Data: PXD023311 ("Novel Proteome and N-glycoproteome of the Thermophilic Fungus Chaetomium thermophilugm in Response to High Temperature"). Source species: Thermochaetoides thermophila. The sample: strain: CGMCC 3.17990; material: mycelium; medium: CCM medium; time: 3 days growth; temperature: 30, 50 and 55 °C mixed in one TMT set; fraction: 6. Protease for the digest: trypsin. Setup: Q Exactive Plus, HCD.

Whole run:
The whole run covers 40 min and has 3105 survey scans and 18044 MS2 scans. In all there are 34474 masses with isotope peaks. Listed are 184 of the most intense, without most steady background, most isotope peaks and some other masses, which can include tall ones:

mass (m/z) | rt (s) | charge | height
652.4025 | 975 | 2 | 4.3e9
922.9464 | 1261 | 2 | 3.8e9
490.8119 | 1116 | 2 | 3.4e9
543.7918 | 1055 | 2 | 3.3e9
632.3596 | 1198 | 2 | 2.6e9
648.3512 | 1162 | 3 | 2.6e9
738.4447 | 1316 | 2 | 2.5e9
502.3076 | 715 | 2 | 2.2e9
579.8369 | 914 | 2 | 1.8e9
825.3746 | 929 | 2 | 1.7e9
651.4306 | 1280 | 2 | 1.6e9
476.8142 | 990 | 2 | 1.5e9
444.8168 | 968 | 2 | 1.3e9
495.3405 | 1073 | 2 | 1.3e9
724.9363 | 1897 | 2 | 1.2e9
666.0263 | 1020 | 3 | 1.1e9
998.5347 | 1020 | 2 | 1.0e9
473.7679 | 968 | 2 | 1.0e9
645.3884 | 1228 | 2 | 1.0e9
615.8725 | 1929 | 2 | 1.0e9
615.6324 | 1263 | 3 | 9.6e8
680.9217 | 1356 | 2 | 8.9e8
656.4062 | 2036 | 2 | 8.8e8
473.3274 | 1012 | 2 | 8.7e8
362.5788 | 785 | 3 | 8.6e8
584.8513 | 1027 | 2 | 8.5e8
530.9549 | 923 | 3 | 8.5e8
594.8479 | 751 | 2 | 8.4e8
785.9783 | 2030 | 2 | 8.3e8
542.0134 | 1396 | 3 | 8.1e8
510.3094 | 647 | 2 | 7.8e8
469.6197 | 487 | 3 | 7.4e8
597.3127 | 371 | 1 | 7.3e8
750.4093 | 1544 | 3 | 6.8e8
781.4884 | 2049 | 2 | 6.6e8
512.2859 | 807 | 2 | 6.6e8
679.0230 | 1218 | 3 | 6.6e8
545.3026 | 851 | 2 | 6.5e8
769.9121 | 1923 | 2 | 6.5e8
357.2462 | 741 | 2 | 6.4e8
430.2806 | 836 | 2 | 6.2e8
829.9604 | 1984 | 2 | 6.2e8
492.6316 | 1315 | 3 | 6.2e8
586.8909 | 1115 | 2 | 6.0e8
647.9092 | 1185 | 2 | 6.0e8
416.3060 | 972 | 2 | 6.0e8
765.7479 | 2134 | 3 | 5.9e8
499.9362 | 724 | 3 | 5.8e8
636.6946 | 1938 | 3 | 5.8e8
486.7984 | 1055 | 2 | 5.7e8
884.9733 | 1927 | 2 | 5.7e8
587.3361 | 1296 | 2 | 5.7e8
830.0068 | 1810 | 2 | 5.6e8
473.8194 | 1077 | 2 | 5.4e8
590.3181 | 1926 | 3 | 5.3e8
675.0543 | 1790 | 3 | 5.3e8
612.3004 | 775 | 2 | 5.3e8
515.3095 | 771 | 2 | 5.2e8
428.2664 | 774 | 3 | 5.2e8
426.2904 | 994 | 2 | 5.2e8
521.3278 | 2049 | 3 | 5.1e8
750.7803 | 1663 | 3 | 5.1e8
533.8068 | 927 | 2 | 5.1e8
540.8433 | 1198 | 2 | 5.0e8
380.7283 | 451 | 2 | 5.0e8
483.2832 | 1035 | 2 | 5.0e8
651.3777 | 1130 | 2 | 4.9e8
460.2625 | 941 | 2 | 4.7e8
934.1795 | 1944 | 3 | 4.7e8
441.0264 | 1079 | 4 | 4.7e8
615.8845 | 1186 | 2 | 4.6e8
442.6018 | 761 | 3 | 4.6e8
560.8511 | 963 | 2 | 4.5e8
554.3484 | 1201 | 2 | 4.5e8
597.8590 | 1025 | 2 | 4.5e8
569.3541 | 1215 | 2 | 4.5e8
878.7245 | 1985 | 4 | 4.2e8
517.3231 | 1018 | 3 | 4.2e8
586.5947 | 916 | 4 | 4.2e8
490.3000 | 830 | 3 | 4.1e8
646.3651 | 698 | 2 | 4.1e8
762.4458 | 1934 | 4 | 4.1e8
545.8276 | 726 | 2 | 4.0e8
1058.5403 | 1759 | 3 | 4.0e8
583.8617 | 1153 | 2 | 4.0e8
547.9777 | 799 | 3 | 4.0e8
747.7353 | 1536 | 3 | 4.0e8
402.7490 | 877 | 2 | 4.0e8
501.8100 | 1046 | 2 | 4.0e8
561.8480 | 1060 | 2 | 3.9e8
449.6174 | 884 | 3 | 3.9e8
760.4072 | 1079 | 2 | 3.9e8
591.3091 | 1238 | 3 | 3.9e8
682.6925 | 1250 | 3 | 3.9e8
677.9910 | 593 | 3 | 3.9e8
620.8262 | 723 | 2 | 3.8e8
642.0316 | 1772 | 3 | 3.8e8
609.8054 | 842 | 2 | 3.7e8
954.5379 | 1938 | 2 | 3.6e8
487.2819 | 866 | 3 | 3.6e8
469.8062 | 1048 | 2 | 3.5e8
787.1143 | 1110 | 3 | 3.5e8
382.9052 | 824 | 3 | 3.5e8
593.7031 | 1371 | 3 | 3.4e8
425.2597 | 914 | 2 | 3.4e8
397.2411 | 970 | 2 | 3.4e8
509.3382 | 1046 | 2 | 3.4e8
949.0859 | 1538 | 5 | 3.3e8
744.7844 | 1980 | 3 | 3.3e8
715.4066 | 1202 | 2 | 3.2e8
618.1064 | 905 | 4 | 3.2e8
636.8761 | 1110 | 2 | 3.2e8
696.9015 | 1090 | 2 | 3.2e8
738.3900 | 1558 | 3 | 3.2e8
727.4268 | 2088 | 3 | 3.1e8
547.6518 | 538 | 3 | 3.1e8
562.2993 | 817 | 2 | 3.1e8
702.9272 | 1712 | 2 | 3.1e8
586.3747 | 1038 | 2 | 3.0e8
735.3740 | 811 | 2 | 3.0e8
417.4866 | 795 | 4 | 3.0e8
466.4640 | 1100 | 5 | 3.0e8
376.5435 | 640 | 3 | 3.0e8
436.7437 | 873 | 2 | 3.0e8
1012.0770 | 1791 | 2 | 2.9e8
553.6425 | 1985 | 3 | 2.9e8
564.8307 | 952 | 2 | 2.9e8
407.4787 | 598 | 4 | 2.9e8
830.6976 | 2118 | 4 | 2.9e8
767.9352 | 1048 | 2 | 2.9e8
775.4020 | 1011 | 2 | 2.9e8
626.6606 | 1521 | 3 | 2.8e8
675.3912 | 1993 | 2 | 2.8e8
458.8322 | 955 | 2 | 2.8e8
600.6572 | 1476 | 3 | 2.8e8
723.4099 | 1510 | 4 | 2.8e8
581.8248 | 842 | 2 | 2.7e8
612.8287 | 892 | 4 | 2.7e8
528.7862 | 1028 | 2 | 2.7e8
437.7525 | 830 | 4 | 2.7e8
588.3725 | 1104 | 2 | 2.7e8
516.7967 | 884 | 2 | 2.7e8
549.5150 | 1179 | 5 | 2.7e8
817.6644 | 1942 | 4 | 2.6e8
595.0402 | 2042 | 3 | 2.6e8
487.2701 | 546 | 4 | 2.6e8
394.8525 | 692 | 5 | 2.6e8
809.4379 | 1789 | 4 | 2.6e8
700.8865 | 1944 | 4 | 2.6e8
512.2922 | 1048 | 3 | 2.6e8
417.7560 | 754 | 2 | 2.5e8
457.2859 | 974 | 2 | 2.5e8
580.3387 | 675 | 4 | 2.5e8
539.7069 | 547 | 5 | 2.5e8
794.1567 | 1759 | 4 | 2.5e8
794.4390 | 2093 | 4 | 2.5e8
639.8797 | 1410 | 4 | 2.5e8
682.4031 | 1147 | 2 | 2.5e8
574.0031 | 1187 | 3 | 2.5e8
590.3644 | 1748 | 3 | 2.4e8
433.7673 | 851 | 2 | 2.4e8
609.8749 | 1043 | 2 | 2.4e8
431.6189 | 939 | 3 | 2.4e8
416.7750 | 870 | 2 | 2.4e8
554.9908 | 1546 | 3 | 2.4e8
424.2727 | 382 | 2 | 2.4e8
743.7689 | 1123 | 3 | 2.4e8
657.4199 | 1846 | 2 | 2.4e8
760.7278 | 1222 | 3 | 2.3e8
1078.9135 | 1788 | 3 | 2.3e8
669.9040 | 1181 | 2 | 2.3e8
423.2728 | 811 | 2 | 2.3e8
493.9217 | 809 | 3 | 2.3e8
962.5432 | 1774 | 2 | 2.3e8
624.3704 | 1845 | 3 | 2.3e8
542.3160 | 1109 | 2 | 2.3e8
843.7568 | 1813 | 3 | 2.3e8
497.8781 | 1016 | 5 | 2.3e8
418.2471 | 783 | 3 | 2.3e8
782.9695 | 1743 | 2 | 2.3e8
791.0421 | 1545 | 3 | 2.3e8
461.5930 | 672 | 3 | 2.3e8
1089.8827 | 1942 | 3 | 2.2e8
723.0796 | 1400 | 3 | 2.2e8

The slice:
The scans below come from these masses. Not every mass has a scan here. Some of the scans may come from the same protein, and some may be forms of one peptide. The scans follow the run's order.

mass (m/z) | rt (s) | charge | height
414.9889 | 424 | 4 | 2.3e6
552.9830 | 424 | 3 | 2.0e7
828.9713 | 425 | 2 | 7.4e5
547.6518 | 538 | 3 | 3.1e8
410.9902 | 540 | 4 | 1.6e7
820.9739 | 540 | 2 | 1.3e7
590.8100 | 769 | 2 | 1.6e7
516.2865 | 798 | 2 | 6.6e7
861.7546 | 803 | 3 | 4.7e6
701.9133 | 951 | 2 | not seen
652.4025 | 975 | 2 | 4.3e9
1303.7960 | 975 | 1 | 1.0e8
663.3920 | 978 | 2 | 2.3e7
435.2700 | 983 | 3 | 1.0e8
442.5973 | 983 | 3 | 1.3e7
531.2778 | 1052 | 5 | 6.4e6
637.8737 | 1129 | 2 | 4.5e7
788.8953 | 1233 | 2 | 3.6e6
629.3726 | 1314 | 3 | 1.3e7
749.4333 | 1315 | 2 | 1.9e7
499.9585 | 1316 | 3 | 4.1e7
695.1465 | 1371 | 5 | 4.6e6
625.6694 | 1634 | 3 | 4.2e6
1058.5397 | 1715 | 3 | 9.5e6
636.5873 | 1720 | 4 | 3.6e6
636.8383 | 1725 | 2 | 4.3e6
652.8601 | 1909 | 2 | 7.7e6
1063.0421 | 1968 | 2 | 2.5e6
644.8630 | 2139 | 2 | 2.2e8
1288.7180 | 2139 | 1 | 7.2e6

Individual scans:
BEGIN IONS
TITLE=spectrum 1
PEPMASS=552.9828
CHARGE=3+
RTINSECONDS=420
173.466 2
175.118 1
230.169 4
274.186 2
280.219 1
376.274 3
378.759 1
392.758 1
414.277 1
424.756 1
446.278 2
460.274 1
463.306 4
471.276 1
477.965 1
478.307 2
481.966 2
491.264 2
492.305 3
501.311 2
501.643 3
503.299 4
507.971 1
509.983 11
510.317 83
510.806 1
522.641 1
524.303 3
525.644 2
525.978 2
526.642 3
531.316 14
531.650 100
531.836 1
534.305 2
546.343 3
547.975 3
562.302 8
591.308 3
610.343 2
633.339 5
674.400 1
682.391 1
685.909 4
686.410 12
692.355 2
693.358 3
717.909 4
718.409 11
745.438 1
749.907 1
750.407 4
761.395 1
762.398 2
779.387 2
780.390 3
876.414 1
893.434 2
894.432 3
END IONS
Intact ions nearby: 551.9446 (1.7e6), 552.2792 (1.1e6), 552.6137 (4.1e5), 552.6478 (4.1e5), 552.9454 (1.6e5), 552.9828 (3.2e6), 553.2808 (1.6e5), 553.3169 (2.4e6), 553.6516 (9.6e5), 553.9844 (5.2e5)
Peptide matches: {"[TMT6plex]-K[TMT6plex]GGM[Oxidation]AQM[Oxidation]SK[TMT6plex]": "90%"}
Explained peaks: y1 +K[TMT6plex] (376.27), y2 +S (463.31), y3 +M[Oxidation] (610.34), b4 2+ (424.76), b5 2+ +A (460.27), b6 2+ +Q (524.30), y2-NH3 (446.28), y3-CH4SO (546.34), y4-CH4SO (674.40), y5-CH4SO (745.44), parent-CH4SO 3+ (531.65), intact tag (230.17)

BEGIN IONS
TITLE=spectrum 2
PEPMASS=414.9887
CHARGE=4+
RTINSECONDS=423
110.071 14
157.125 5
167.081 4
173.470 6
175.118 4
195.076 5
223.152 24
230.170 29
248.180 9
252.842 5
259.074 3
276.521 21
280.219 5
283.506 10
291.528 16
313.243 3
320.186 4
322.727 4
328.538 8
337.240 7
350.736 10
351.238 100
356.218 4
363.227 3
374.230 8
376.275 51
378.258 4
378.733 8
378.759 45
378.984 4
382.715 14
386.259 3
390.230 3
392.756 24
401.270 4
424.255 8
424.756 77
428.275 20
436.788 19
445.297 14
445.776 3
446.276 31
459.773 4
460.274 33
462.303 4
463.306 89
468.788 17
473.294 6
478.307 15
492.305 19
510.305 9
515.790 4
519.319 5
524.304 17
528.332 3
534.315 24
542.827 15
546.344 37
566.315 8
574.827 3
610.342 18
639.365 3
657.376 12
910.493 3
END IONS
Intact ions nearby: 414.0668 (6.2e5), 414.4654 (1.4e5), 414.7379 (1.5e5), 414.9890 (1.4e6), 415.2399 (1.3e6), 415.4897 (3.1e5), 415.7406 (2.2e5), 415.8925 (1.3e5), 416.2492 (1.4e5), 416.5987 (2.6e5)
Same neutral mass as scan 1, in a different charge state and at about the same time. The peaks in common include scan 1's b4 2+, b5 2+, b6 2+, y1, y2 and y3.
Peptide matches: {"[TMT6plex]-K[TMT6plex]GGM[Oxidation]AQM[Oxidation]SK[TMT6plex]": "99%"}
Explained peaks: y1 +K[TMT6plex] (376.28), y2 +S (463.31), y3 +M[Oxidation] (610.34), b2 2+ +[TMT6plex]-K[TMT6plex]G (322.73), b3 2+ +G (351.24), b4 2+ +M[Oxidation] (424.76), b5 2+ +A (460.27), b6 2+ +Q (524.30), y2-H2O (445.30), y2-NH3 (446.28), y2-H2O 2+ (223.15), y3-CH4SO (546.34), b6-NH3 2+ (515.79), intact tag (230.17)

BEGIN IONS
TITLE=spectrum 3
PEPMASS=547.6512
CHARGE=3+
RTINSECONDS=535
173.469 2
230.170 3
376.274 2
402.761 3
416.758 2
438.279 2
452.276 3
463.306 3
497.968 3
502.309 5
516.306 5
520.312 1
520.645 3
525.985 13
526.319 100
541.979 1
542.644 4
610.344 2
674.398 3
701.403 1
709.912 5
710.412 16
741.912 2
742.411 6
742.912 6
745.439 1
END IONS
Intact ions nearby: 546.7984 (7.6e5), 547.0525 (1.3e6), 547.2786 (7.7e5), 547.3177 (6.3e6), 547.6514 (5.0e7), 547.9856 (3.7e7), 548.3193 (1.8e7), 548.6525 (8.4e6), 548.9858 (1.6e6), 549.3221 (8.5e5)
Compared with scan 2, this peptide measures about 15.99 Da lighter. Shared peaks include that scan's y1, y2 and y3. Moved by the same mass, divided by the ion's charge: that scan's b4 2+ to 416.76, b5 2+ to 452.28, b6 2+ to 516.31.
Peptide matches: {"[TMT6plex]-K[TMT6plex]GGMAQM[Oxidation]SK[TMT6plex]": "90%"}
Explained peaks: y1 +K[TMT6plex] (376.27), y2 +S (463.31), y3 +M[Oxidation] (610.34), b4 2+ (416.76), b5 2+ +A (452.28), b6 2+ +Q (516.31), y4-CH4SO (674.40), y5-CH4SO (745.44), parent-CH4SO 3+ (526.32), parent-NH3 3+ (541.98), intact tag (230.17)

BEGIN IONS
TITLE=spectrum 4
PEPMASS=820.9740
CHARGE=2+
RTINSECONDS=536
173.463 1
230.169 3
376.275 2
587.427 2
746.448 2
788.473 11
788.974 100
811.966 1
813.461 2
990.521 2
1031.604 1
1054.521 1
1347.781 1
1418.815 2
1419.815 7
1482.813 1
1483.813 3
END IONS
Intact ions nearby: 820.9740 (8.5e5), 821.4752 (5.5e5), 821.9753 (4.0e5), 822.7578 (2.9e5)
Peptide matches: {"[TMT6plex]-K[TMT6plex]GGMAQM[Oxidation]SK[TMT6plex]": "90%"}
Explained peaks: y1 +K[TMT6plex] (376.28), y8 (1054.52), b1 +[TMT6plex]-K[TMT6plex] (587.43), b6 (1031.60), y8-CH4SO (990.52), parent-CH4SO 2+ (788.97), parent-H2O 2+ (811.97), intact tag (230.17)

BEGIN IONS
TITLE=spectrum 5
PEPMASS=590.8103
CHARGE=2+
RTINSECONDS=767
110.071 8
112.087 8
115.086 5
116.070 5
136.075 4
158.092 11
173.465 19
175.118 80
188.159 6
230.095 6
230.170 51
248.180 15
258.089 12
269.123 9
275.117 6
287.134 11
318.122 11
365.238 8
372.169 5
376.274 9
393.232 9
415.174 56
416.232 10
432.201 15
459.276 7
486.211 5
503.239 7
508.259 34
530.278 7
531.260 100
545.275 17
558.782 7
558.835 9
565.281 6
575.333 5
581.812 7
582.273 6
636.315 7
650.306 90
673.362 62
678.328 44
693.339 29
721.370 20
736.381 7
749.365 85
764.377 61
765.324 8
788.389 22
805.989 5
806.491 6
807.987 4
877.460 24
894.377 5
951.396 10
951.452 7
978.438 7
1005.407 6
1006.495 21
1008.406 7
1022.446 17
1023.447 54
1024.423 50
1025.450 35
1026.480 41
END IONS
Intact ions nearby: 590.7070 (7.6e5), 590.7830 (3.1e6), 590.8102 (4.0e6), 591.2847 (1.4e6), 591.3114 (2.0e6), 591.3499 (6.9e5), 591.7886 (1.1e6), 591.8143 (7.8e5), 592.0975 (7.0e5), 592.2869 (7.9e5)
Peptide matches: {"[TMT6plex]-YDGAGAIER": "99%"}
Explained peaks: y1 +R (175.12), y7 (673.36), y8 +D (788.39), b1 +[TMT6plex]-Y (393.23), b2 +D (508.26), b3 +G (565.28), b4 +A (636.32), b5 +G (693.34), b6 +A (764.38), b7 +I (877.46), b8 +E (1006.50), y1-NH3 (158.09), y2-NH3 (287.13), a1 (365.24), a6 (736.38), imm R-NH3 (112.09), imm Y (136.08), intact tag (230.17)
Probable second peptide in the scan: [TMT6plex]-GEDFAPC[Carbamidomethyl]R/2 at m/z 590.78, with b2 (416.23), y3 (432.20), y4 (503.24), b3 (531.26), y5 (650.31), b4 (678.33), b5 (749.37), y7 (894.38)

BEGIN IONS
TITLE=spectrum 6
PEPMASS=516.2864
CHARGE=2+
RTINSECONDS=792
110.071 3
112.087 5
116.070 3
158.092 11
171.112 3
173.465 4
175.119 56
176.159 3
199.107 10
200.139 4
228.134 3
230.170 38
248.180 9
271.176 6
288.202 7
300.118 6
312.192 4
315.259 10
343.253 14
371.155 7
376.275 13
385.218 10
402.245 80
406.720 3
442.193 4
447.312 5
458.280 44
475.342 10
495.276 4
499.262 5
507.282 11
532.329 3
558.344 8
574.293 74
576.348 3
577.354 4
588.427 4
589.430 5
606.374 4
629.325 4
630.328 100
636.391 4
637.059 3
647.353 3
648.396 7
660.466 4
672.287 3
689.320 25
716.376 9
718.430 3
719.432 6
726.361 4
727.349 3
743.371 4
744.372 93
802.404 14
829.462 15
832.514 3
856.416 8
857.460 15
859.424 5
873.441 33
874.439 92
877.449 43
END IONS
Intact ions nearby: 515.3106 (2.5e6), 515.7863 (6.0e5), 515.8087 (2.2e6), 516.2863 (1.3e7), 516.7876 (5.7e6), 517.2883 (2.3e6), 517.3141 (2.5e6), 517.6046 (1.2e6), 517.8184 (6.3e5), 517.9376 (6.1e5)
Peptide matches: {"[TMT6plex]-LDGDNIR": "95%"}
Explained peaks: y1 +R (175.12), y2 +I (288.20), y3 +N (402.25), y5 +GD (574.29), y6 +D (689.32), b1 +[TMT6plex]-L (343.25), b2 +D (458.28), b4 +GD (630.33), b5 +N (744.37), b6 +I (857.46), y1-NH3 (158.09), y2-NH3 (271.18), y3-NH3 (385.22), y4-H2O (499.26), y6-NH3 (672.29), b5-H2O (726.36), b5-NH3 (727.35), a1 (315.26), a5 (716.38), a6 (829.46), parent-H2O 2+ (507.28), internal-NI-CO (200.14), internal-NI (228.13), imm R-NH3 (112.09), intact tag (230.17)

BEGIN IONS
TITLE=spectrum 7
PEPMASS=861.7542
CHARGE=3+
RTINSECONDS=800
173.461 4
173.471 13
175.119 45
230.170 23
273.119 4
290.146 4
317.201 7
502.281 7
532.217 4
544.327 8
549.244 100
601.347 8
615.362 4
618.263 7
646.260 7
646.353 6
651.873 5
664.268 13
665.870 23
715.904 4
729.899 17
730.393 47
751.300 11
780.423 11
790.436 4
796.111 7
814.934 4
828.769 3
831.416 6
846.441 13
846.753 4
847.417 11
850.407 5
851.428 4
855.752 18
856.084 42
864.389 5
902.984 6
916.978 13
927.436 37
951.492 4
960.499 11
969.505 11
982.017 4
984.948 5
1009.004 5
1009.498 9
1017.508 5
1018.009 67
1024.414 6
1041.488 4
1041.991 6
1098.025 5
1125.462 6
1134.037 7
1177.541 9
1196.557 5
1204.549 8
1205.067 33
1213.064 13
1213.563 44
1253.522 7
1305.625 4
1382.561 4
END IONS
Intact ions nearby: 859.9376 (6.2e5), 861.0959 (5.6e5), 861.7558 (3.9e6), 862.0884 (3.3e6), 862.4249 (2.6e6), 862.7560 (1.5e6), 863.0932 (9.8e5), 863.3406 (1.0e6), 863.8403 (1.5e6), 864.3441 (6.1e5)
Peptide matches: {"[TMT6plex]-SGQLDK[TMT6plex]NEQTC[Carbamidomethyl]LSN[Deamidated]C[Carbamidomethyl]VDR": "99%"}
Explained peaks: y1 +R (175.12), y2 +D (290.15), y4 +C[Carbamidomethyl]V (549.24), y5 +N[Deamidated] (664.27), y6 +S (751.30), y7 +L (864.39), y8 +C[Carbamidomethyl] (1024.41), y9 +T (1125.46), y10 +Q (1253.52), y11 +E (1382.56), y13 2+ +K[TMT6plex]N (927.44), y14 2+ +D (984.95), y15 2+ +L (1041.49), y17 2+ +GQ (1134.04), b1 +[TMT6plex]-S (317.20), b3 +GQ (502.28), b4 +L (615.36), b5 +D (730.39), b6 2+ +K[TMT6plex] (544.33), b7 2+ +N (601.35), b8 2+ +E (665.87), b9 2+ +Q (729.90), b10 2+ +T (780.42), b12 2+ +C[Carbamidomethyl]L (916.98), b13 2+ +S (960.50), b14 2+ +N[Deamidated] (1018.01), b15 2+ +C[Carbamidomethyl] (1098.03), b17 2+ +VD (1205.07), y2-NH3 (273.12), y4-NH3 (532.22), y5-H2O (646.26), y10-H2O 2+ (618.26), b11-H2O 2+ (851.43), b13-H2O 2+ (951.49), b14-H2O 2+ (1009.00), b14-NH3 2+ (1009.50), b17-NH3 2+ (1196.56), parent-H2O 3+ (855.75), parent-NH3 3+ (856.08), intact tag (230.17), y15 2+ isotope (1041.99)

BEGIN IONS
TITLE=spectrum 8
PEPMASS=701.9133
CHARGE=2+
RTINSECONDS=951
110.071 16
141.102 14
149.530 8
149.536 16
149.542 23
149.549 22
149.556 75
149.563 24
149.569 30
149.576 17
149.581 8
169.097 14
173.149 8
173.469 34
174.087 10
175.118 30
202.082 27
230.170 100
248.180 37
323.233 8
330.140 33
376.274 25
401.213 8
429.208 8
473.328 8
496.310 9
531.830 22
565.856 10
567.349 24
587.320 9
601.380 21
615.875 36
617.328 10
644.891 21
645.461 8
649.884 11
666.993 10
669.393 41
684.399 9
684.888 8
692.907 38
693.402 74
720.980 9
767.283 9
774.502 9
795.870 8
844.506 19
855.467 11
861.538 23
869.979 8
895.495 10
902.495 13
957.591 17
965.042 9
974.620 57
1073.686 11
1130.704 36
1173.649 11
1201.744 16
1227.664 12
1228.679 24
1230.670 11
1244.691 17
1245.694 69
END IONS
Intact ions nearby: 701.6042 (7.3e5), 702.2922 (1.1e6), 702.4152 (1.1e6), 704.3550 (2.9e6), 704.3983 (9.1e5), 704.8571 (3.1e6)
Peptide matches: {"NSAGVLSEIK[TMT6plex]R": "99%"}
Explained peaks: y1 +R (175.12), y3 +IK[TMT6plex] (645.46), y4 +E (774.50), y5 +S (861.54), y6 +L (974.62), y7 +V (1073.69), y8 +G (1130.70), y8 2+ (565.86), y9 +A (1201.74), y9 2+ (601.38), y10 2+ +S (644.89), b2 +NS (202.08), b4 +AG (330.14), b5 +V (429.21), y5-NH3 (844.51), y6-NH3 (957.59), a2 (174.09), a5 (401.21), parent-H2O 2+ (692.91), parent-NH3 2+ (693.40), intact tag (230.17)

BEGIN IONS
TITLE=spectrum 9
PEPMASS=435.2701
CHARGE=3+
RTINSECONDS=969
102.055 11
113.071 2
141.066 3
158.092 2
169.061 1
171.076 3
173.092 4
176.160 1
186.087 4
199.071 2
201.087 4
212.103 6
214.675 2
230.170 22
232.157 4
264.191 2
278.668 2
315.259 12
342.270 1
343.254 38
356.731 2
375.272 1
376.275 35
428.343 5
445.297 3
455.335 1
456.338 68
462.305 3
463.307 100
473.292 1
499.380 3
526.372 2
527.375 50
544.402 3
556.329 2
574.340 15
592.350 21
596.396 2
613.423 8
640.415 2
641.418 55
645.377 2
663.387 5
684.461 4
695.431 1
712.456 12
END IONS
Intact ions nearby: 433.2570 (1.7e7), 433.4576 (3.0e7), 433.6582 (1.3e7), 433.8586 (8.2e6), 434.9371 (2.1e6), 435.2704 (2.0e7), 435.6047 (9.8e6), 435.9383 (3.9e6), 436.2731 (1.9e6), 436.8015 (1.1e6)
Peptide matches: {"[TMT6plex]-IIANAESK[TMT6plex]": "99%"}
Explained peaks: y1 +K[TMT6plex] (376.28), y2 +S (463.31), y2 2+ (232.16), y3 +E (592.35), y4 +A (663.39), b1 +[TMT6plex]-I (343.25), b2 +I (456.34), b3 +A (527.38), b4 +N (641.42), b5 +A (712.46), y2-H2O (445.30), y3-H2O (574.34), y4-H2O (645.38), b5-NH3 (695.43), a1 (315.26), a2 (428.34), a3 (499.38), a4 (613.42), a5 (684.46), internal-AN-CO (158.09), internal-AE-CO (173.09), internal-AN (186.09), internal-AE (201.09), imm E (102.06), intact tag (230.17)

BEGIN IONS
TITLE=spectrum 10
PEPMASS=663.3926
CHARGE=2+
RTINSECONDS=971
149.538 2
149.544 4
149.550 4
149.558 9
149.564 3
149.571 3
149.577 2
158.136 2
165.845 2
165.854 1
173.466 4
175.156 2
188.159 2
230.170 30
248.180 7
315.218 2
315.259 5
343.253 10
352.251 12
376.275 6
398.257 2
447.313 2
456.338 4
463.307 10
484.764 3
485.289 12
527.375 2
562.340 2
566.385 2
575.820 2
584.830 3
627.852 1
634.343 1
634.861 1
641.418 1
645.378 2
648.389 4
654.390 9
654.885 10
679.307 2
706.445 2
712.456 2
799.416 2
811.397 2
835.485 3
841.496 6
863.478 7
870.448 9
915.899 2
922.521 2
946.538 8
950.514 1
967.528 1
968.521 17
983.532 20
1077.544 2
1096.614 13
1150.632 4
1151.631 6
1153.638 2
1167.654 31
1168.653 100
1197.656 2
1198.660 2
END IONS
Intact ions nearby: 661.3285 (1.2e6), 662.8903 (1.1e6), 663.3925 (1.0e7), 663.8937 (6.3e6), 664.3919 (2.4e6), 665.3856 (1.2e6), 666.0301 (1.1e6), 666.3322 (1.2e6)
Relative to scan 9, this peptide measures about 21.98 Da heavier. The peaks in common include scan 9's b1, b2, b3, b4, b5, y1 and y2.
Peptide matches: {"[TMT6plex]-IIANAESK[TMT6plex] + a sodium ion in place of a proton (+21.982 Da) (site open)": "90%"}
Explained peaks: y1 +K[TMT6plex] (376.28), y2 +S (463.31), y5 +NAE[Cation:Na] (799.42), y6 +A (870.45), y7 +I (983.53), b1 +[TMT6plex]-I (343.25), b2 +I (456.34), b3 +A (527.38), b4 +N (641.42), b5 +A (712.46), b6 +E[Cation:Na] (863.48), b7 +S (950.51), a1 (315.26), a6 (835.49), a7 (922.52), parent-H2O 2+ (654.39), parent-NH3 2+ (654.89), intact tag (230.17)

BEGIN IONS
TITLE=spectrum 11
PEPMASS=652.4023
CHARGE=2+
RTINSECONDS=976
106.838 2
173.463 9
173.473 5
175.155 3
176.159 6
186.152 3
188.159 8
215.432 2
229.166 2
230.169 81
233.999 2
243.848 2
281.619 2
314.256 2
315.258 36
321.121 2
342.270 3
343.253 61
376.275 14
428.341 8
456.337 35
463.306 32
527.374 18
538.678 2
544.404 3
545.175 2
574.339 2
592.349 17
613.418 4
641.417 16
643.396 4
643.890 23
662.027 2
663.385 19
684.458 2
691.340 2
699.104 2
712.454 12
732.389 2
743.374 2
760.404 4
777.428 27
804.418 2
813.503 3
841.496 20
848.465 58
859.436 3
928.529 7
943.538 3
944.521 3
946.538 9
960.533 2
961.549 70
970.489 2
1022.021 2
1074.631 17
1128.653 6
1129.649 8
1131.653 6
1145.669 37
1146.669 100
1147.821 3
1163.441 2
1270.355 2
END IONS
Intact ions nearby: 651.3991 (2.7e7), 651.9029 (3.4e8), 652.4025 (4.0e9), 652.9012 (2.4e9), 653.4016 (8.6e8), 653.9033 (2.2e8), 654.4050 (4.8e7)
Same neutral mass as scan 9, at another charge and at about the same time. Recurring here: scan 9's b2, b3, b4, b5, y1, y2, y3 and y4.
Peptide matches: {"[TMT6plex]-IIANAESK[TMT6plex]": "99%"}
Explained peaks: y1 +K[TMT6plex] (376.28), y2 +S (463.31), y3 +E (592.35), y4 +A (663.39), y5 +N (777.43), y6 +A (848.47), y7 +I (961.55), b1 +[TMT6plex]-I (343.25), b2 +I (456.34), b3 +A (527.37), b4 +N (641.42), b5 +A (712.45), b6 +E (841.50), b7 +S (928.53), y3-H2O (574.34), y5-NH3 (760.40), y7-H2O (943.54), y7-NH3 (944.52), a1 (315.26), a2 (428.34), a4 (613.42), a5 (684.46), a6 (813.50), parent-H2O 2+ (643.40), parent-NH3 2+ (643.89), intact tag (230.17)

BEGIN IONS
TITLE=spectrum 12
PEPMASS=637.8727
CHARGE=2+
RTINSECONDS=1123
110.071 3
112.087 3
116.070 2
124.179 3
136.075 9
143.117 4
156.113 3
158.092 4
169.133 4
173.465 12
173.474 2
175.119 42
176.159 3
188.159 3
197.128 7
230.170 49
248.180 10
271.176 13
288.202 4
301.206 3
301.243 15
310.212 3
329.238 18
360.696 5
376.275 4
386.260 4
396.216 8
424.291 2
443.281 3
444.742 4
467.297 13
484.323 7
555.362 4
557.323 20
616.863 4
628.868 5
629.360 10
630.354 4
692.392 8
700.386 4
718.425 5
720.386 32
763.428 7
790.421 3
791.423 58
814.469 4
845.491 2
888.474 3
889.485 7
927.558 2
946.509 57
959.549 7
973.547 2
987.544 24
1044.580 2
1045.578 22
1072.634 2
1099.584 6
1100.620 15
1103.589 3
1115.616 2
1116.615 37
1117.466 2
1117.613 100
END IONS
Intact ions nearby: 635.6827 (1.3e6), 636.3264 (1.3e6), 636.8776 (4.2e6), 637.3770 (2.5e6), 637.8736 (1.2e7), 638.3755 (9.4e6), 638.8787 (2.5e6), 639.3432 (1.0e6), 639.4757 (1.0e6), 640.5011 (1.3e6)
Peptide matches: {"[TMT6plex]-VGGNYAPVLR": "99%"}
Explained peaks: y1 +R (175.12), y2 +L (288.20), y4 +PV (484.32), y5 +A (555.36), y6 +Y (718.43), y8 +GN (889.49), y9 +G (946.51), b1 +[TMT6plex]-V (329.24), b2 +G (386.26), b3 +G (443.28), b4 +N (557.32), b5 +Y (720.39), b6 +A (791.42), b7 +P (888.47), b8 +V (987.54), b9 +L (1100.62), y1-NH3 (158.09), y2-NH3 (271.18), y4-NH3 (467.30), a1 (301.24), a5 (692.39), a6 (763.43), a8 (959.55), a9 (1072.63), parent-H2O 2+ (628.87), parent-NH3 2+ (629.36), internal-PV-CO (169.13), internal-PV (197.13), internal-PVL (310.21), imm R-NH3 (112.09), imm Y (136.08), intact tag (230.17)

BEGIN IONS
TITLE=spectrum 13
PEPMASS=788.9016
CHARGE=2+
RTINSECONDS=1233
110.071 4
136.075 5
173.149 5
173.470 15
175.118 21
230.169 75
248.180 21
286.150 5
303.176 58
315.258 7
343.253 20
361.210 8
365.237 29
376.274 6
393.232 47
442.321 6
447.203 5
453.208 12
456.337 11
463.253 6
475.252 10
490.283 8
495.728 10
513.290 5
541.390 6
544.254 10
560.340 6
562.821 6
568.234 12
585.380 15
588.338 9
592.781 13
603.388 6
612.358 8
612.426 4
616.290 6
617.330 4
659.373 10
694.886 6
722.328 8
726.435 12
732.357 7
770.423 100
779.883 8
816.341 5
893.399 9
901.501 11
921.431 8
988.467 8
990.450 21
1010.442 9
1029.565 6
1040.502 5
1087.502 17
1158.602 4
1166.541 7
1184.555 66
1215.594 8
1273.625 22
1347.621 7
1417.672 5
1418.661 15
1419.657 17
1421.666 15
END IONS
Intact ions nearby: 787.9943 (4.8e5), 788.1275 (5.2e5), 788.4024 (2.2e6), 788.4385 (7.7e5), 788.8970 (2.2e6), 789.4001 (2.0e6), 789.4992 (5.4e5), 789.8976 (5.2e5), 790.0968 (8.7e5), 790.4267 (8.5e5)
Peptide matches: {"[TMT6plex]-MNIAELQEDQR via the M+1 peak": "98%"}
Explained peaks: y1 +R (175.12), y2 +Q (303.18), y8 (988.47), y10 +NI (1215.59), b1 +[TMT6plex]-M (361.21), b2 +N (475.25), b3 +I (588.34), b4 +A (659.37), b6 +EL (901.50), b7 +Q (1029.57), b8 +E (1158.60), b9 +D (1273.63), y2-NH3 (286.15), a3 (560.34), parent-NH3 2+ (779.88), intact tag (230.17)

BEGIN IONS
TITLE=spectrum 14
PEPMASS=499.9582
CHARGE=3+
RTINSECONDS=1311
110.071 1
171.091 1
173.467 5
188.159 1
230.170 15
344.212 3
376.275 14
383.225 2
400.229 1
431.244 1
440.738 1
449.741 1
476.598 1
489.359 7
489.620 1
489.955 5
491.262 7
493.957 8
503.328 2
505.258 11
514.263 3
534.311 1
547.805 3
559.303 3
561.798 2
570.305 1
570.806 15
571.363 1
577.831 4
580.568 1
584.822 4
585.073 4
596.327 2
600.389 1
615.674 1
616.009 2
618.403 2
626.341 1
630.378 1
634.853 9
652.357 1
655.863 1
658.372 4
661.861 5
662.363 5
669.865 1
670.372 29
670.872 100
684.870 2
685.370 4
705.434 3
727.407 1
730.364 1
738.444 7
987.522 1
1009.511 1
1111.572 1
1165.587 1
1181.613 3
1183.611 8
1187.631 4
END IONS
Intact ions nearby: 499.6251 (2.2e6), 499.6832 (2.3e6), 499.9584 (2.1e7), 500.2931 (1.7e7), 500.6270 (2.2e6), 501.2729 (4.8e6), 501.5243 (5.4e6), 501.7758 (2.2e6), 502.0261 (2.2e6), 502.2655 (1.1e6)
Peptide matches: unknown

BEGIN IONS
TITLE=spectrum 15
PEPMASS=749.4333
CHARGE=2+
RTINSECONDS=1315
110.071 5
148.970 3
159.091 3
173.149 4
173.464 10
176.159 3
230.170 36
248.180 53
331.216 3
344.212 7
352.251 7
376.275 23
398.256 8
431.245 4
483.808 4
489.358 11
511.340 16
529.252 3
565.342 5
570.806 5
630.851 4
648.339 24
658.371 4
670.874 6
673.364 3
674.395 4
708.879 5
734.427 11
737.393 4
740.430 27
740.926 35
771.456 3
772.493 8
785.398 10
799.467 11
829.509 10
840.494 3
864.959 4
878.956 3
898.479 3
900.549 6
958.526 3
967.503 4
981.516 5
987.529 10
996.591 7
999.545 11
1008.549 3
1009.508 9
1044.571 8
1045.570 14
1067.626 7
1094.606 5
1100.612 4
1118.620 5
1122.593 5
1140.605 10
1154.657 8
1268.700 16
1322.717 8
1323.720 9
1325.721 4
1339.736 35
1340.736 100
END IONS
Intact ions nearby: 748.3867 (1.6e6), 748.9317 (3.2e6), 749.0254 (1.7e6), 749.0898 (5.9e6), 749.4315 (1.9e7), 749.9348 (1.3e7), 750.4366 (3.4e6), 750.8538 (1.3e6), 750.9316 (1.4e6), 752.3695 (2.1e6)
Peptide matches: {"[TMT6plex]-NSAGVLSEIK[TMT6plex] + a sodium ion in place of a proton (+21.982 Da) (site open)": "90%"}
Explained peaks: y1 +K[TMT6plex] (376.28), y2 +I (489.36), y5 +LSE[Cation:Na] (840.49), y7 +GV (996.59), y8 +A (1067.63), y9 +S (1154.66), b1 +[TMT6plex]-N (344.21), b2 +S (431.25), b5 +AGV (658.37), b6 +L (771.46), b8 +SE[Cation:Na] (1009.51), b9 +I (1122.59), a8 (981.52), a9 (1094.61), parent-H2O 2+ (740.43), parent-NH3 2+ (740.93), intact tag (230.17)

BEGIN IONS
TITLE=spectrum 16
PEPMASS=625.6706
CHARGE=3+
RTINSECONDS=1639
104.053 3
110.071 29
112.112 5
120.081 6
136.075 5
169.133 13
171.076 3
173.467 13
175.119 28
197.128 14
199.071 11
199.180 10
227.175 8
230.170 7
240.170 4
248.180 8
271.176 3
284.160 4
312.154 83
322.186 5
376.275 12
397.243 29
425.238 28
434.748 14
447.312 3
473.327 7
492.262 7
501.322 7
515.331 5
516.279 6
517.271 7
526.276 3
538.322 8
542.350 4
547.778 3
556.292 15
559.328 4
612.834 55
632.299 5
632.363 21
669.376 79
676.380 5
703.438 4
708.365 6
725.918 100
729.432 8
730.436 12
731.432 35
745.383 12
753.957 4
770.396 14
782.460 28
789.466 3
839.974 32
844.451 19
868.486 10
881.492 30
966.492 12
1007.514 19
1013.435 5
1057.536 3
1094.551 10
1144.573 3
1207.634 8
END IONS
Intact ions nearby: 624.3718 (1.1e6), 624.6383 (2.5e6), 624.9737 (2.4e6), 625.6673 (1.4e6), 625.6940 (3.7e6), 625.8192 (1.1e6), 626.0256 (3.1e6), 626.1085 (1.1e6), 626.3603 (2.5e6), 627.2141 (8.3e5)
Peptide matches: {"[TMT6plex]-TGIMVHYVIDQVDR": "99%"}
Explained peaks: y1 +R (175.12), y4 +QVD (517.27), y5 +D (632.30), y6 +I (745.38), y7 +V (844.45), y8 +Y (1007.51), y9 +H (1144.57), b3 +[TMT6plex]-TGI (501.32), b4 +M (632.36), b5 +V (731.43), b6 +H (868.49), b6 2+ (434.75), b7 2+ +Y (516.28), a3 (473.33), a5 (703.44), imm M (104.05), imm H (110.07), imm Y (136.08), intact tag (230.17)

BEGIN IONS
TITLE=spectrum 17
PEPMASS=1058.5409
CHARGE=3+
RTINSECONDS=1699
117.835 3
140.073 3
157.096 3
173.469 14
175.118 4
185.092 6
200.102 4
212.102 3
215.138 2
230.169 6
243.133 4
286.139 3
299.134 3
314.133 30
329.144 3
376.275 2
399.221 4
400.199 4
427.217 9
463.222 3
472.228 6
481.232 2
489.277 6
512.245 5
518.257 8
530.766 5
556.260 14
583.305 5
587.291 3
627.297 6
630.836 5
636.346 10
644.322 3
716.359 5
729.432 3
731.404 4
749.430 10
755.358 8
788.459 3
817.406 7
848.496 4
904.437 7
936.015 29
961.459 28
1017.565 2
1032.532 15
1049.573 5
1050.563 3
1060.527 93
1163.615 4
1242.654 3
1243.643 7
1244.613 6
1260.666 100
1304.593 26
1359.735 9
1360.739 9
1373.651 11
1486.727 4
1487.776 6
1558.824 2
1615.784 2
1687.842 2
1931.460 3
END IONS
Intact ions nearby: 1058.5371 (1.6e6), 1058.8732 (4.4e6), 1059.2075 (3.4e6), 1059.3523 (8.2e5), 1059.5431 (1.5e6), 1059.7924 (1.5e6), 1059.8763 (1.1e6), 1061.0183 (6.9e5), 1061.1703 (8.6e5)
Peptide matches: {"[TMT6plex]-GAC[Carbamidomethyl]PTTSGVP[Oxidation]AEIEAQVPNSNVIFSNIR": "75%"}
Explained peaks: y1 +R (175.12), y4 +SNI (489.28), y5 +F (636.35), y6 +I (749.43), y7 +V (848.50), y9 +SN (1049.57), y10 +N (1163.62), y11 +P (1260.67), y11 2+ (630.84), y12 +V (1359.74), y14 +AQ (1558.82), b3 +[TMT6plex]-GAC[Carbamidomethyl] (518.26), b5 +PT (716.36), b6 +T (817.41), b7 +S (904.44), b8 +G (961.46), b9 +V (1060.53), b11 +P[Oxidation]A (1244.61), b12 +E (1373.65), b13 +I (1486.73), b14 +E (1615.78), y11-H2O (1242.65), y11-NH3 (1243.64), a9 (1032.53), internal-GV (157.10), internal-P[Oxidation]A (185.09), internal-AQ (200.10), internal-PN (212.10), internal-EI-CO (215.14), internal-EI (243.13), internal-PNS (299.13), internal-P[Oxidation]AE (314.13), internal-EAQ (329.14), internal-P[Oxidation]AEI (427.22), internal-PNSNV (512.25), internal-P[Oxidation]AEIE (556.26), internal-P[Oxidation]AEIEA (627.30), intact tag (230.17), y12 isotope (1360.74)

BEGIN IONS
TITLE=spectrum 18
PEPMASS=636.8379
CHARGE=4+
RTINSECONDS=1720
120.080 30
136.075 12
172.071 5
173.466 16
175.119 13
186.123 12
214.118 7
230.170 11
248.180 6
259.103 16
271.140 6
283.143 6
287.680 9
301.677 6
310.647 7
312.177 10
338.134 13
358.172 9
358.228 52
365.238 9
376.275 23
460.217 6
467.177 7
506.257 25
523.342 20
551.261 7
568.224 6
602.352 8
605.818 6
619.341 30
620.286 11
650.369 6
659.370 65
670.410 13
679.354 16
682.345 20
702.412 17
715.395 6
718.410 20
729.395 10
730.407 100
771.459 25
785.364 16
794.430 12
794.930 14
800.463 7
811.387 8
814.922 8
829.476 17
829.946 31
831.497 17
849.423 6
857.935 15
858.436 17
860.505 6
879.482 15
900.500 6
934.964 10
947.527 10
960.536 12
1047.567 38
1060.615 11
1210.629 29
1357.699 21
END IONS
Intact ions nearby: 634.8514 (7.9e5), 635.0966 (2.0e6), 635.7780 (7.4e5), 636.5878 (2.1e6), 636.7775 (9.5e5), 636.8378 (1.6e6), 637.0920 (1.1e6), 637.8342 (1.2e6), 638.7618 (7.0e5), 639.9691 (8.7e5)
Peptide matches: {"[TMT6plex]-QPFGAVSGNVFYSELVLGHHR via the M+1 peak": "98%"}
Explained peaks: y1 +R (175.12), y2 +H (312.18), y4 +GH (506.26), y5 +L (619.34), y6 +V (718.41), y7 +L (831.50), y8 +E (960.54), y9 +S (1047.57), y10 +Y (1210.63), y10 2+ (605.82), y11 +F (1357.70), y11 2+ (679.35), y15 2+ (857.94), b1 +[TMT6plex]-Q (358.23), b3 +PF (602.35), b4 +G (659.37), b5 +A (730.41), b6 +V (829.48), y15-NH3 2+ (849.42), a5 (702.41), internal-GN (172.07), internal-NV-CO (186.12), internal-NV (214.12), internal-SGN (259.10), internal-GNV (271.14), internal-VSGN (358.17), imm F (120.08), imm Y (136.08), intact tag (230.17), y15 2+ isotope (858.44)

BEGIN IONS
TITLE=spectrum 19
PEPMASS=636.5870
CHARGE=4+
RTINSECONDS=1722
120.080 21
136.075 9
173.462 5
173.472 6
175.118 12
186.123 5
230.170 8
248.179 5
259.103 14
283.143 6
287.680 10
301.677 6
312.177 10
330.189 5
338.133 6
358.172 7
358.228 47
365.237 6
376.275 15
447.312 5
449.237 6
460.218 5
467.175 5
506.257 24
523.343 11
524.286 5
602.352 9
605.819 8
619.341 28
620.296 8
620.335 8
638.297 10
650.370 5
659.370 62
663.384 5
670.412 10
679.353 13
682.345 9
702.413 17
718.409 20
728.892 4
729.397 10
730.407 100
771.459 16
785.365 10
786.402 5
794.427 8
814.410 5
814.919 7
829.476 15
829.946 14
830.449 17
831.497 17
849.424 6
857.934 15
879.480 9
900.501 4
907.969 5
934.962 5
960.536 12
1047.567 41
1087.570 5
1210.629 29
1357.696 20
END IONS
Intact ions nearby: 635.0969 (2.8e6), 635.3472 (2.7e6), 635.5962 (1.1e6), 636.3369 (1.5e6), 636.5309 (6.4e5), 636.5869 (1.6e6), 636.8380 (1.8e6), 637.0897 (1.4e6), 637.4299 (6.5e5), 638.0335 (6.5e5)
Peptide matches: {"[TMT6plex]-QPFGAVSGNVFYSELVLGHHR": "99%"}
Explained peaks: y1 +R (175.12), y2 +H (312.18), y3 +H (449.24), y4 +G (506.26), y5 +L (619.34), y6 +V (718.41), y7 +L (831.50), y8 +E (960.54), y9 +S (1047.57), y9 2+ (524.29), y10 +Y (1210.63), y10 2+ (605.82), y11 +F (1357.70), y11 2+ (679.35), y12 2+ +V (728.89), y15 2+ +SGN (857.93), b1 +[TMT6plex]-Q (358.23), b3 +PF (602.35), b4 +G (659.37), b5 +A (730.41), b6 +V (829.48), b9 +SGN (1087.57), y15-NH3 2+ (849.42), a5 (702.41), internal-SGN (259.10), internal-VSGN (358.17), imm F (120.08), imm Y (136.08), intact tag (230.17)

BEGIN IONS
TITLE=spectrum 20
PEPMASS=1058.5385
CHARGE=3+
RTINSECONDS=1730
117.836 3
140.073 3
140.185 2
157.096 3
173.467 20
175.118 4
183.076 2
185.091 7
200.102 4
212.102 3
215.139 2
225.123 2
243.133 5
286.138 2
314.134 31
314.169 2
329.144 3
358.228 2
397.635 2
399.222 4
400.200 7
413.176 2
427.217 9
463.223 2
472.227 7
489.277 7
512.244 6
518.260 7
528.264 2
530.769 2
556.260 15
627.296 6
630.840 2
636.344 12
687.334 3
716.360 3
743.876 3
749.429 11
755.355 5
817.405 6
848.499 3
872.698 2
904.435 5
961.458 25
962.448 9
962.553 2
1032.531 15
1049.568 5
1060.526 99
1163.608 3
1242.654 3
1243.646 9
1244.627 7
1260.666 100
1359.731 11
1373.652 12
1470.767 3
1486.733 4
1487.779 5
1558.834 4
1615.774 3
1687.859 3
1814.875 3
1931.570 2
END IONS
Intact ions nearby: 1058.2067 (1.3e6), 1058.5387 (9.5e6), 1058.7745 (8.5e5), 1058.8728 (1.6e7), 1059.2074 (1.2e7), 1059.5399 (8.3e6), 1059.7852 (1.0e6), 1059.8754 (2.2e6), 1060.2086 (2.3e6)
Peptide matches: {"[TMT6plex]-GAC[Carbamidomethyl]PTTSGVP[Oxidation]AEIEAQVPNSNVIFSNIR": "75%"}
Explained peaks: y1 +R (175.12), y4 +SNI (489.28), y5 +F (636.34), y6 +I (749.43), y7 +V (848.50), y9 +SN (1049.57), y10 +N (1163.61), y11 +P (1260.67), y11 2+ (630.84), y12 +V (1359.73), y13 +Q (1487.78), y14 +A (1558.83), y15 +E (1687.86), b2 +[TMT6plex]-GA (358.23), b3 +C[Carbamidomethyl] (518.26), b5 +PT (716.36), b6 +T (817.41), b7 +S (904.44), b8 +G (961.46), b9 +V (1060.53), b12 +P[Oxidation]AE (1373.65), b13 +I (1486.73), b14 +E (1615.77), b16 +AQ (1814.88), y9-NH3 (1032.53), y11-H2O (1242.65), y11-NH3 (1243.65), y13-NH3 (1470.77), internal-GV (157.10), internal-P[Oxidation]A (185.09), internal-AQ (200.10), internal-PN (212.10), internal-EI-CO (215.14), internal-EI-H2O (225.12), internal-EI (243.13), internal-P[Oxidation]AE (314.13), internal-AEI (314.17), internal-EAQ (329.14), internal-PNSN (413.18), internal-P[Oxidation]AEI (427.22), internal-PNSNV (512.24), internal-P[Oxidation]AEIE (556.26), internal-P[Oxidation]AEIEA (627.30)

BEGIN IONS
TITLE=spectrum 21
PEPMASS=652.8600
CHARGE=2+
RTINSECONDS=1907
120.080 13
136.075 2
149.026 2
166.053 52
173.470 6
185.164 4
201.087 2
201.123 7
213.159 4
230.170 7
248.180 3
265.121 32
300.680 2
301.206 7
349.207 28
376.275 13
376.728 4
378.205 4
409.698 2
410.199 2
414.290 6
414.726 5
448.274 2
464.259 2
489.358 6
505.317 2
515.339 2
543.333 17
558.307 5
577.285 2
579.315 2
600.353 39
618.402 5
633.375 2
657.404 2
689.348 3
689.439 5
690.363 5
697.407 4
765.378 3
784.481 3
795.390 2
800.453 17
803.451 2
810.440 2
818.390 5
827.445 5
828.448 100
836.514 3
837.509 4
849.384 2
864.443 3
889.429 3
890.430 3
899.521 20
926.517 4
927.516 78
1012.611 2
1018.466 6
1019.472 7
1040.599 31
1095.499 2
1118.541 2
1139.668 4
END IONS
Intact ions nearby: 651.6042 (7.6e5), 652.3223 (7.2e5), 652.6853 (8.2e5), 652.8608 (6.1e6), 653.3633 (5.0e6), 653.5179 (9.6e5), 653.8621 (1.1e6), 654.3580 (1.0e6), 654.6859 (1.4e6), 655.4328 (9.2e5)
Peptide matches: {"[TMT6plex]-ALEGPMVLVM[Oxidation]": "99%"}
Explained peaks: y1 +M[Oxidation] (166.05), y2 +V (265.12), y3 +L (378.21), b1 +[TMT6plex]-A (301.21), b2 +L (414.29), b3 +E (543.33), b4 +G (600.35), b5 +P (697.41), b6 +M (828.45), b7 +V (927.52), b8 +L (1040.60), b9 +V (1139.67), y2-CH4SO (201.12), b6-H2O (810.44), a3 (515.34), a6 (800.45), a7 (899.52), a8 (1012.61), internal-VL-CO (185.16), internal-VL (213.16), intact tag (230.17)

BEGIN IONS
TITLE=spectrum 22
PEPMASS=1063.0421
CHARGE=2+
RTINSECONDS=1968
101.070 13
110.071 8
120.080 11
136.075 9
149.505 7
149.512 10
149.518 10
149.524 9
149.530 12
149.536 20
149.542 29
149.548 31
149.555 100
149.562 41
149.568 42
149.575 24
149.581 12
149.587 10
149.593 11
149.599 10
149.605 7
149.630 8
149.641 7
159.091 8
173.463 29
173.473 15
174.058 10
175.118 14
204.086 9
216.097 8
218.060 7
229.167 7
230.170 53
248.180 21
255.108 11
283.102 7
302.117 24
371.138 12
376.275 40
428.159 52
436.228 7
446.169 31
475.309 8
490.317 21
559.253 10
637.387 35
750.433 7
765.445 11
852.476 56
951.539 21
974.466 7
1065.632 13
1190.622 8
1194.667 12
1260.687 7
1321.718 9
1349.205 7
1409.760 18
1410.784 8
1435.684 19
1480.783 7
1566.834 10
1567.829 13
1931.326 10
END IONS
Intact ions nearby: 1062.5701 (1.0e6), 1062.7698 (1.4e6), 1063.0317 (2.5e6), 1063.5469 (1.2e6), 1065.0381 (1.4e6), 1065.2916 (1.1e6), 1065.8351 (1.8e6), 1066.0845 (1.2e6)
Peptide matches: {"[Acetyl]-MQSGISASQELVSQFNK[TMT6plex]": "99%"}
Explained peaks: y1 +K[TMT6plex] (376.28), y2 +N (490.32), y3 +F (637.39), y4 +Q (765.45), y5 +S (852.48), y6 +V (951.54), y9 +QEL (1321.72), y12 +SAS (1566.83), b1 +[Acetyl]-M (174.06), b2 +Q (302.12), b4 +SG (446.17), b5 +I (559.25), b3-H2O (371.14), b4-H2O (428.16), imm Q (101.07), imm F (120.08), intact tag (230.17), y12 isotope (1567.83)

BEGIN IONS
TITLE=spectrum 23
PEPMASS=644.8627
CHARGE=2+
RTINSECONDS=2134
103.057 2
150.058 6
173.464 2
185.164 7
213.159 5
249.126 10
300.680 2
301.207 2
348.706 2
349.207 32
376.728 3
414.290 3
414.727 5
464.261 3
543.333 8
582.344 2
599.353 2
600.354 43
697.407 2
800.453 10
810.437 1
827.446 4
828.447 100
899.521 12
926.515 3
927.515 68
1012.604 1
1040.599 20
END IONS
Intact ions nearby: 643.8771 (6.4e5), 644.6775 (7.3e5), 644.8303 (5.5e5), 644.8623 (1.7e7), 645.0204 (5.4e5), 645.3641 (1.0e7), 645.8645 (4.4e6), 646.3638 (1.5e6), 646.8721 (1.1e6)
Relative to scan 21, this peptide measures about 15.99 Da lighter. Shared peaks include scan 21's b1, b2, b3, b4, b5, b6, b7 and b8. Moved by the same mass: that scan's y1 to 150.06, y2 to 249.13.
Peptide matches: {"[TMT6plex]-ALEGPMVLVM": "99%"}
Explained peaks: y1 +M (150.06), y2 +V (249.13), b1 +[TMT6plex]-A (301.21), b2 +L (414.29), b3 +E (543.33), b4 +G (600.35), b5 +P (697.41), b6 +M (828.45), b7 +V (927.52), b8 +L (1040.60), b4-H2O (582.34), b6-H2O (810.44), a6 (800.45), a7 (899.52), a8 (1012.60), internal-VL-CO (185.16), internal-VL (213.16)

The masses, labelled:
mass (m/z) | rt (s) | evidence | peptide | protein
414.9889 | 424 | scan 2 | [TMT6plex]-K[TMT6plex]GGM[Oxidation]AQM[Oxidation]SK[TMT6plex] | Glucanase (G0S477)
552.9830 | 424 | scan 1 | [TMT6plex]-K[TMT6plex]GGM[Oxidation]AQM[Oxidation]SK[TMT6plex] | Glucanase (G0S477)
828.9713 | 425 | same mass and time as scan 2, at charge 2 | [TMT6plex]-K[TMT6plex]GGM[Oxidation]AQM[Oxidation]SK[TMT6plex] | Glucanase (G0S477)
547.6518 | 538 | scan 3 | [TMT6plex]-K[TMT6plex]GGMAQM[Oxidation]SK[TMT6plex] | Glucanase (G0S477)
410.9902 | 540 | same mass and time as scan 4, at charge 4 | [TMT6plex]-K[TMT6plex]GGMAQM[Oxidation]SK[TMT6plex] | Glucanase (G0S477)
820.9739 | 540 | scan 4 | [TMT6plex]-K[TMT6plex]GGMAQM[Oxidation]SK[TMT6plex] | Glucanase (G0S477)
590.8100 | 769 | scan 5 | [TMT6plex]-YDGAGAIER | Phosphoribosylglycinamide formyltransferase (G0SH82)
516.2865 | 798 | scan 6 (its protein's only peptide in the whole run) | [TMT6plex]-LDGDNIR | Adenylyl-sulfate kinase (G0SEQ6) (rests on one peptide)
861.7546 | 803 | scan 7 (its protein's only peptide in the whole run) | [TMT6plex]-SGQLDK[TMT6plex]NEQTC[Carbamidomethyl]LSN[Deamidated]C[Carbamidomethyl]VDR | Mitochondrial import inner membrane translocase subunit (G0S506) (rests on one peptide)
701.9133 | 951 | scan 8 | NSAGVLSEIK[TMT6plex]R | Glucanase (G0S477)
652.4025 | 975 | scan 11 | [TMT6plex]-IIANAESK[TMT6plex] | Glucanase (G0S477)
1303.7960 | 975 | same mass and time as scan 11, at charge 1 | [TMT6plex]-IIANAESK[TMT6plex] | Glucanase (G0S477)
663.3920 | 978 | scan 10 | [TMT6plex]-IIANAESK[TMT6plex] with a sodium ion in place of a proton (+21.982 Da) (unlocalised) | Glucanase (G0S477)
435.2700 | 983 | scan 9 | [TMT6plex]-IIANAESK[TMT6plex] | Glucanase (G0S477)
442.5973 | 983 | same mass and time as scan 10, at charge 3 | [TMT6plex]-IIANAESK[TMT6plex] plus a sodium ion in place of a proton (+21.982 Da), site not determined | Glucanase (G0S477)
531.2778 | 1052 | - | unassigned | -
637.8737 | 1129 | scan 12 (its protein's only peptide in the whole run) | [TMT6plex]-VGGNYAPVLR | Branched-chain amino acid aminotransferase-like protein (G0SC31) (rests on one peptide)
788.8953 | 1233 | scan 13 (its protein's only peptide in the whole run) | [TMT6plex]-MNIAELQEDQR via the M+1 peak | Kinetochore protein SPC25 (G0RZC7) (rests on one peptide)
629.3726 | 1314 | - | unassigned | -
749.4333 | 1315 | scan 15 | [TMT6plex]-NSAGVLSEIK[TMT6plex] with a sodium ion in place of a proton (+21.982 Da); the site is not settled | Glucanase (G0S477)
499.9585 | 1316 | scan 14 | unassigned | -
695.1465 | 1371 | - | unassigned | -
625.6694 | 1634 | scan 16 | [TMT6plex]-TGIMVHYVIDQVDR | Phosphoribosylglycinamide formyltransferase (G0SH82)
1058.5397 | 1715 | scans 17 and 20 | [TMT6plex]-GAC[Carbamidomethyl]PTTSGVP[Oxidation]AEIEAQVPNSNVIFSNIR (uncertain) | Glucanase (G0S477), if the peptide is right
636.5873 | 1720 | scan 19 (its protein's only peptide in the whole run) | [TMT6plex]-QPFGAVSGNVFYSELVLGHHR | Peptide hydrolase (G0S7N9) (rests on one peptide)
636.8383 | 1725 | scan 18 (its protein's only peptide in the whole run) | [TMT6plex]-QPFGAVSGNVFYSELVLGHHR via the M+1 peak | Peptide hydrolase (G0S7N9) (rests on one peptide)
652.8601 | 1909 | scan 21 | [TMT6plex]-ALEGPMVLVM[Oxidation] | Glucanase (G0S477)
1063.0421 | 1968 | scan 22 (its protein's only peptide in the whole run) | [Acetyl]-MQSGISASQELVSQFNK[TMT6plex] | Twinfilin (G0S3K3) (rests on one peptide)
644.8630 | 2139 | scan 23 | [TMT6plex]-ALEGPMVLVM | Glucanase (G0S477)
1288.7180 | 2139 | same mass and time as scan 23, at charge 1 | [TMT6plex]-ALEGPMVLVM | Glucanase (G0S477)

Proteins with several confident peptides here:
- Scans 1, 2, 3, 4, 8, 9, 10, 11, 15, 21 and 23: 5 peptides of Glucanase (CTHT_0031000, G0S477, Chaetomium thermophilum). These scans cover residues 314-324, 332-339 and 369-387 of its 530 residues. Scans 17 and 20 may belong here too.
- Scans 5 and 16: 2 peptides of Phosphoribosylglycinamide formyltransferase (CTHT_0069060, G0SH82, Chaetomium thermophilum). These scans cover residues 220-228 and 243-256 of its 306 residues.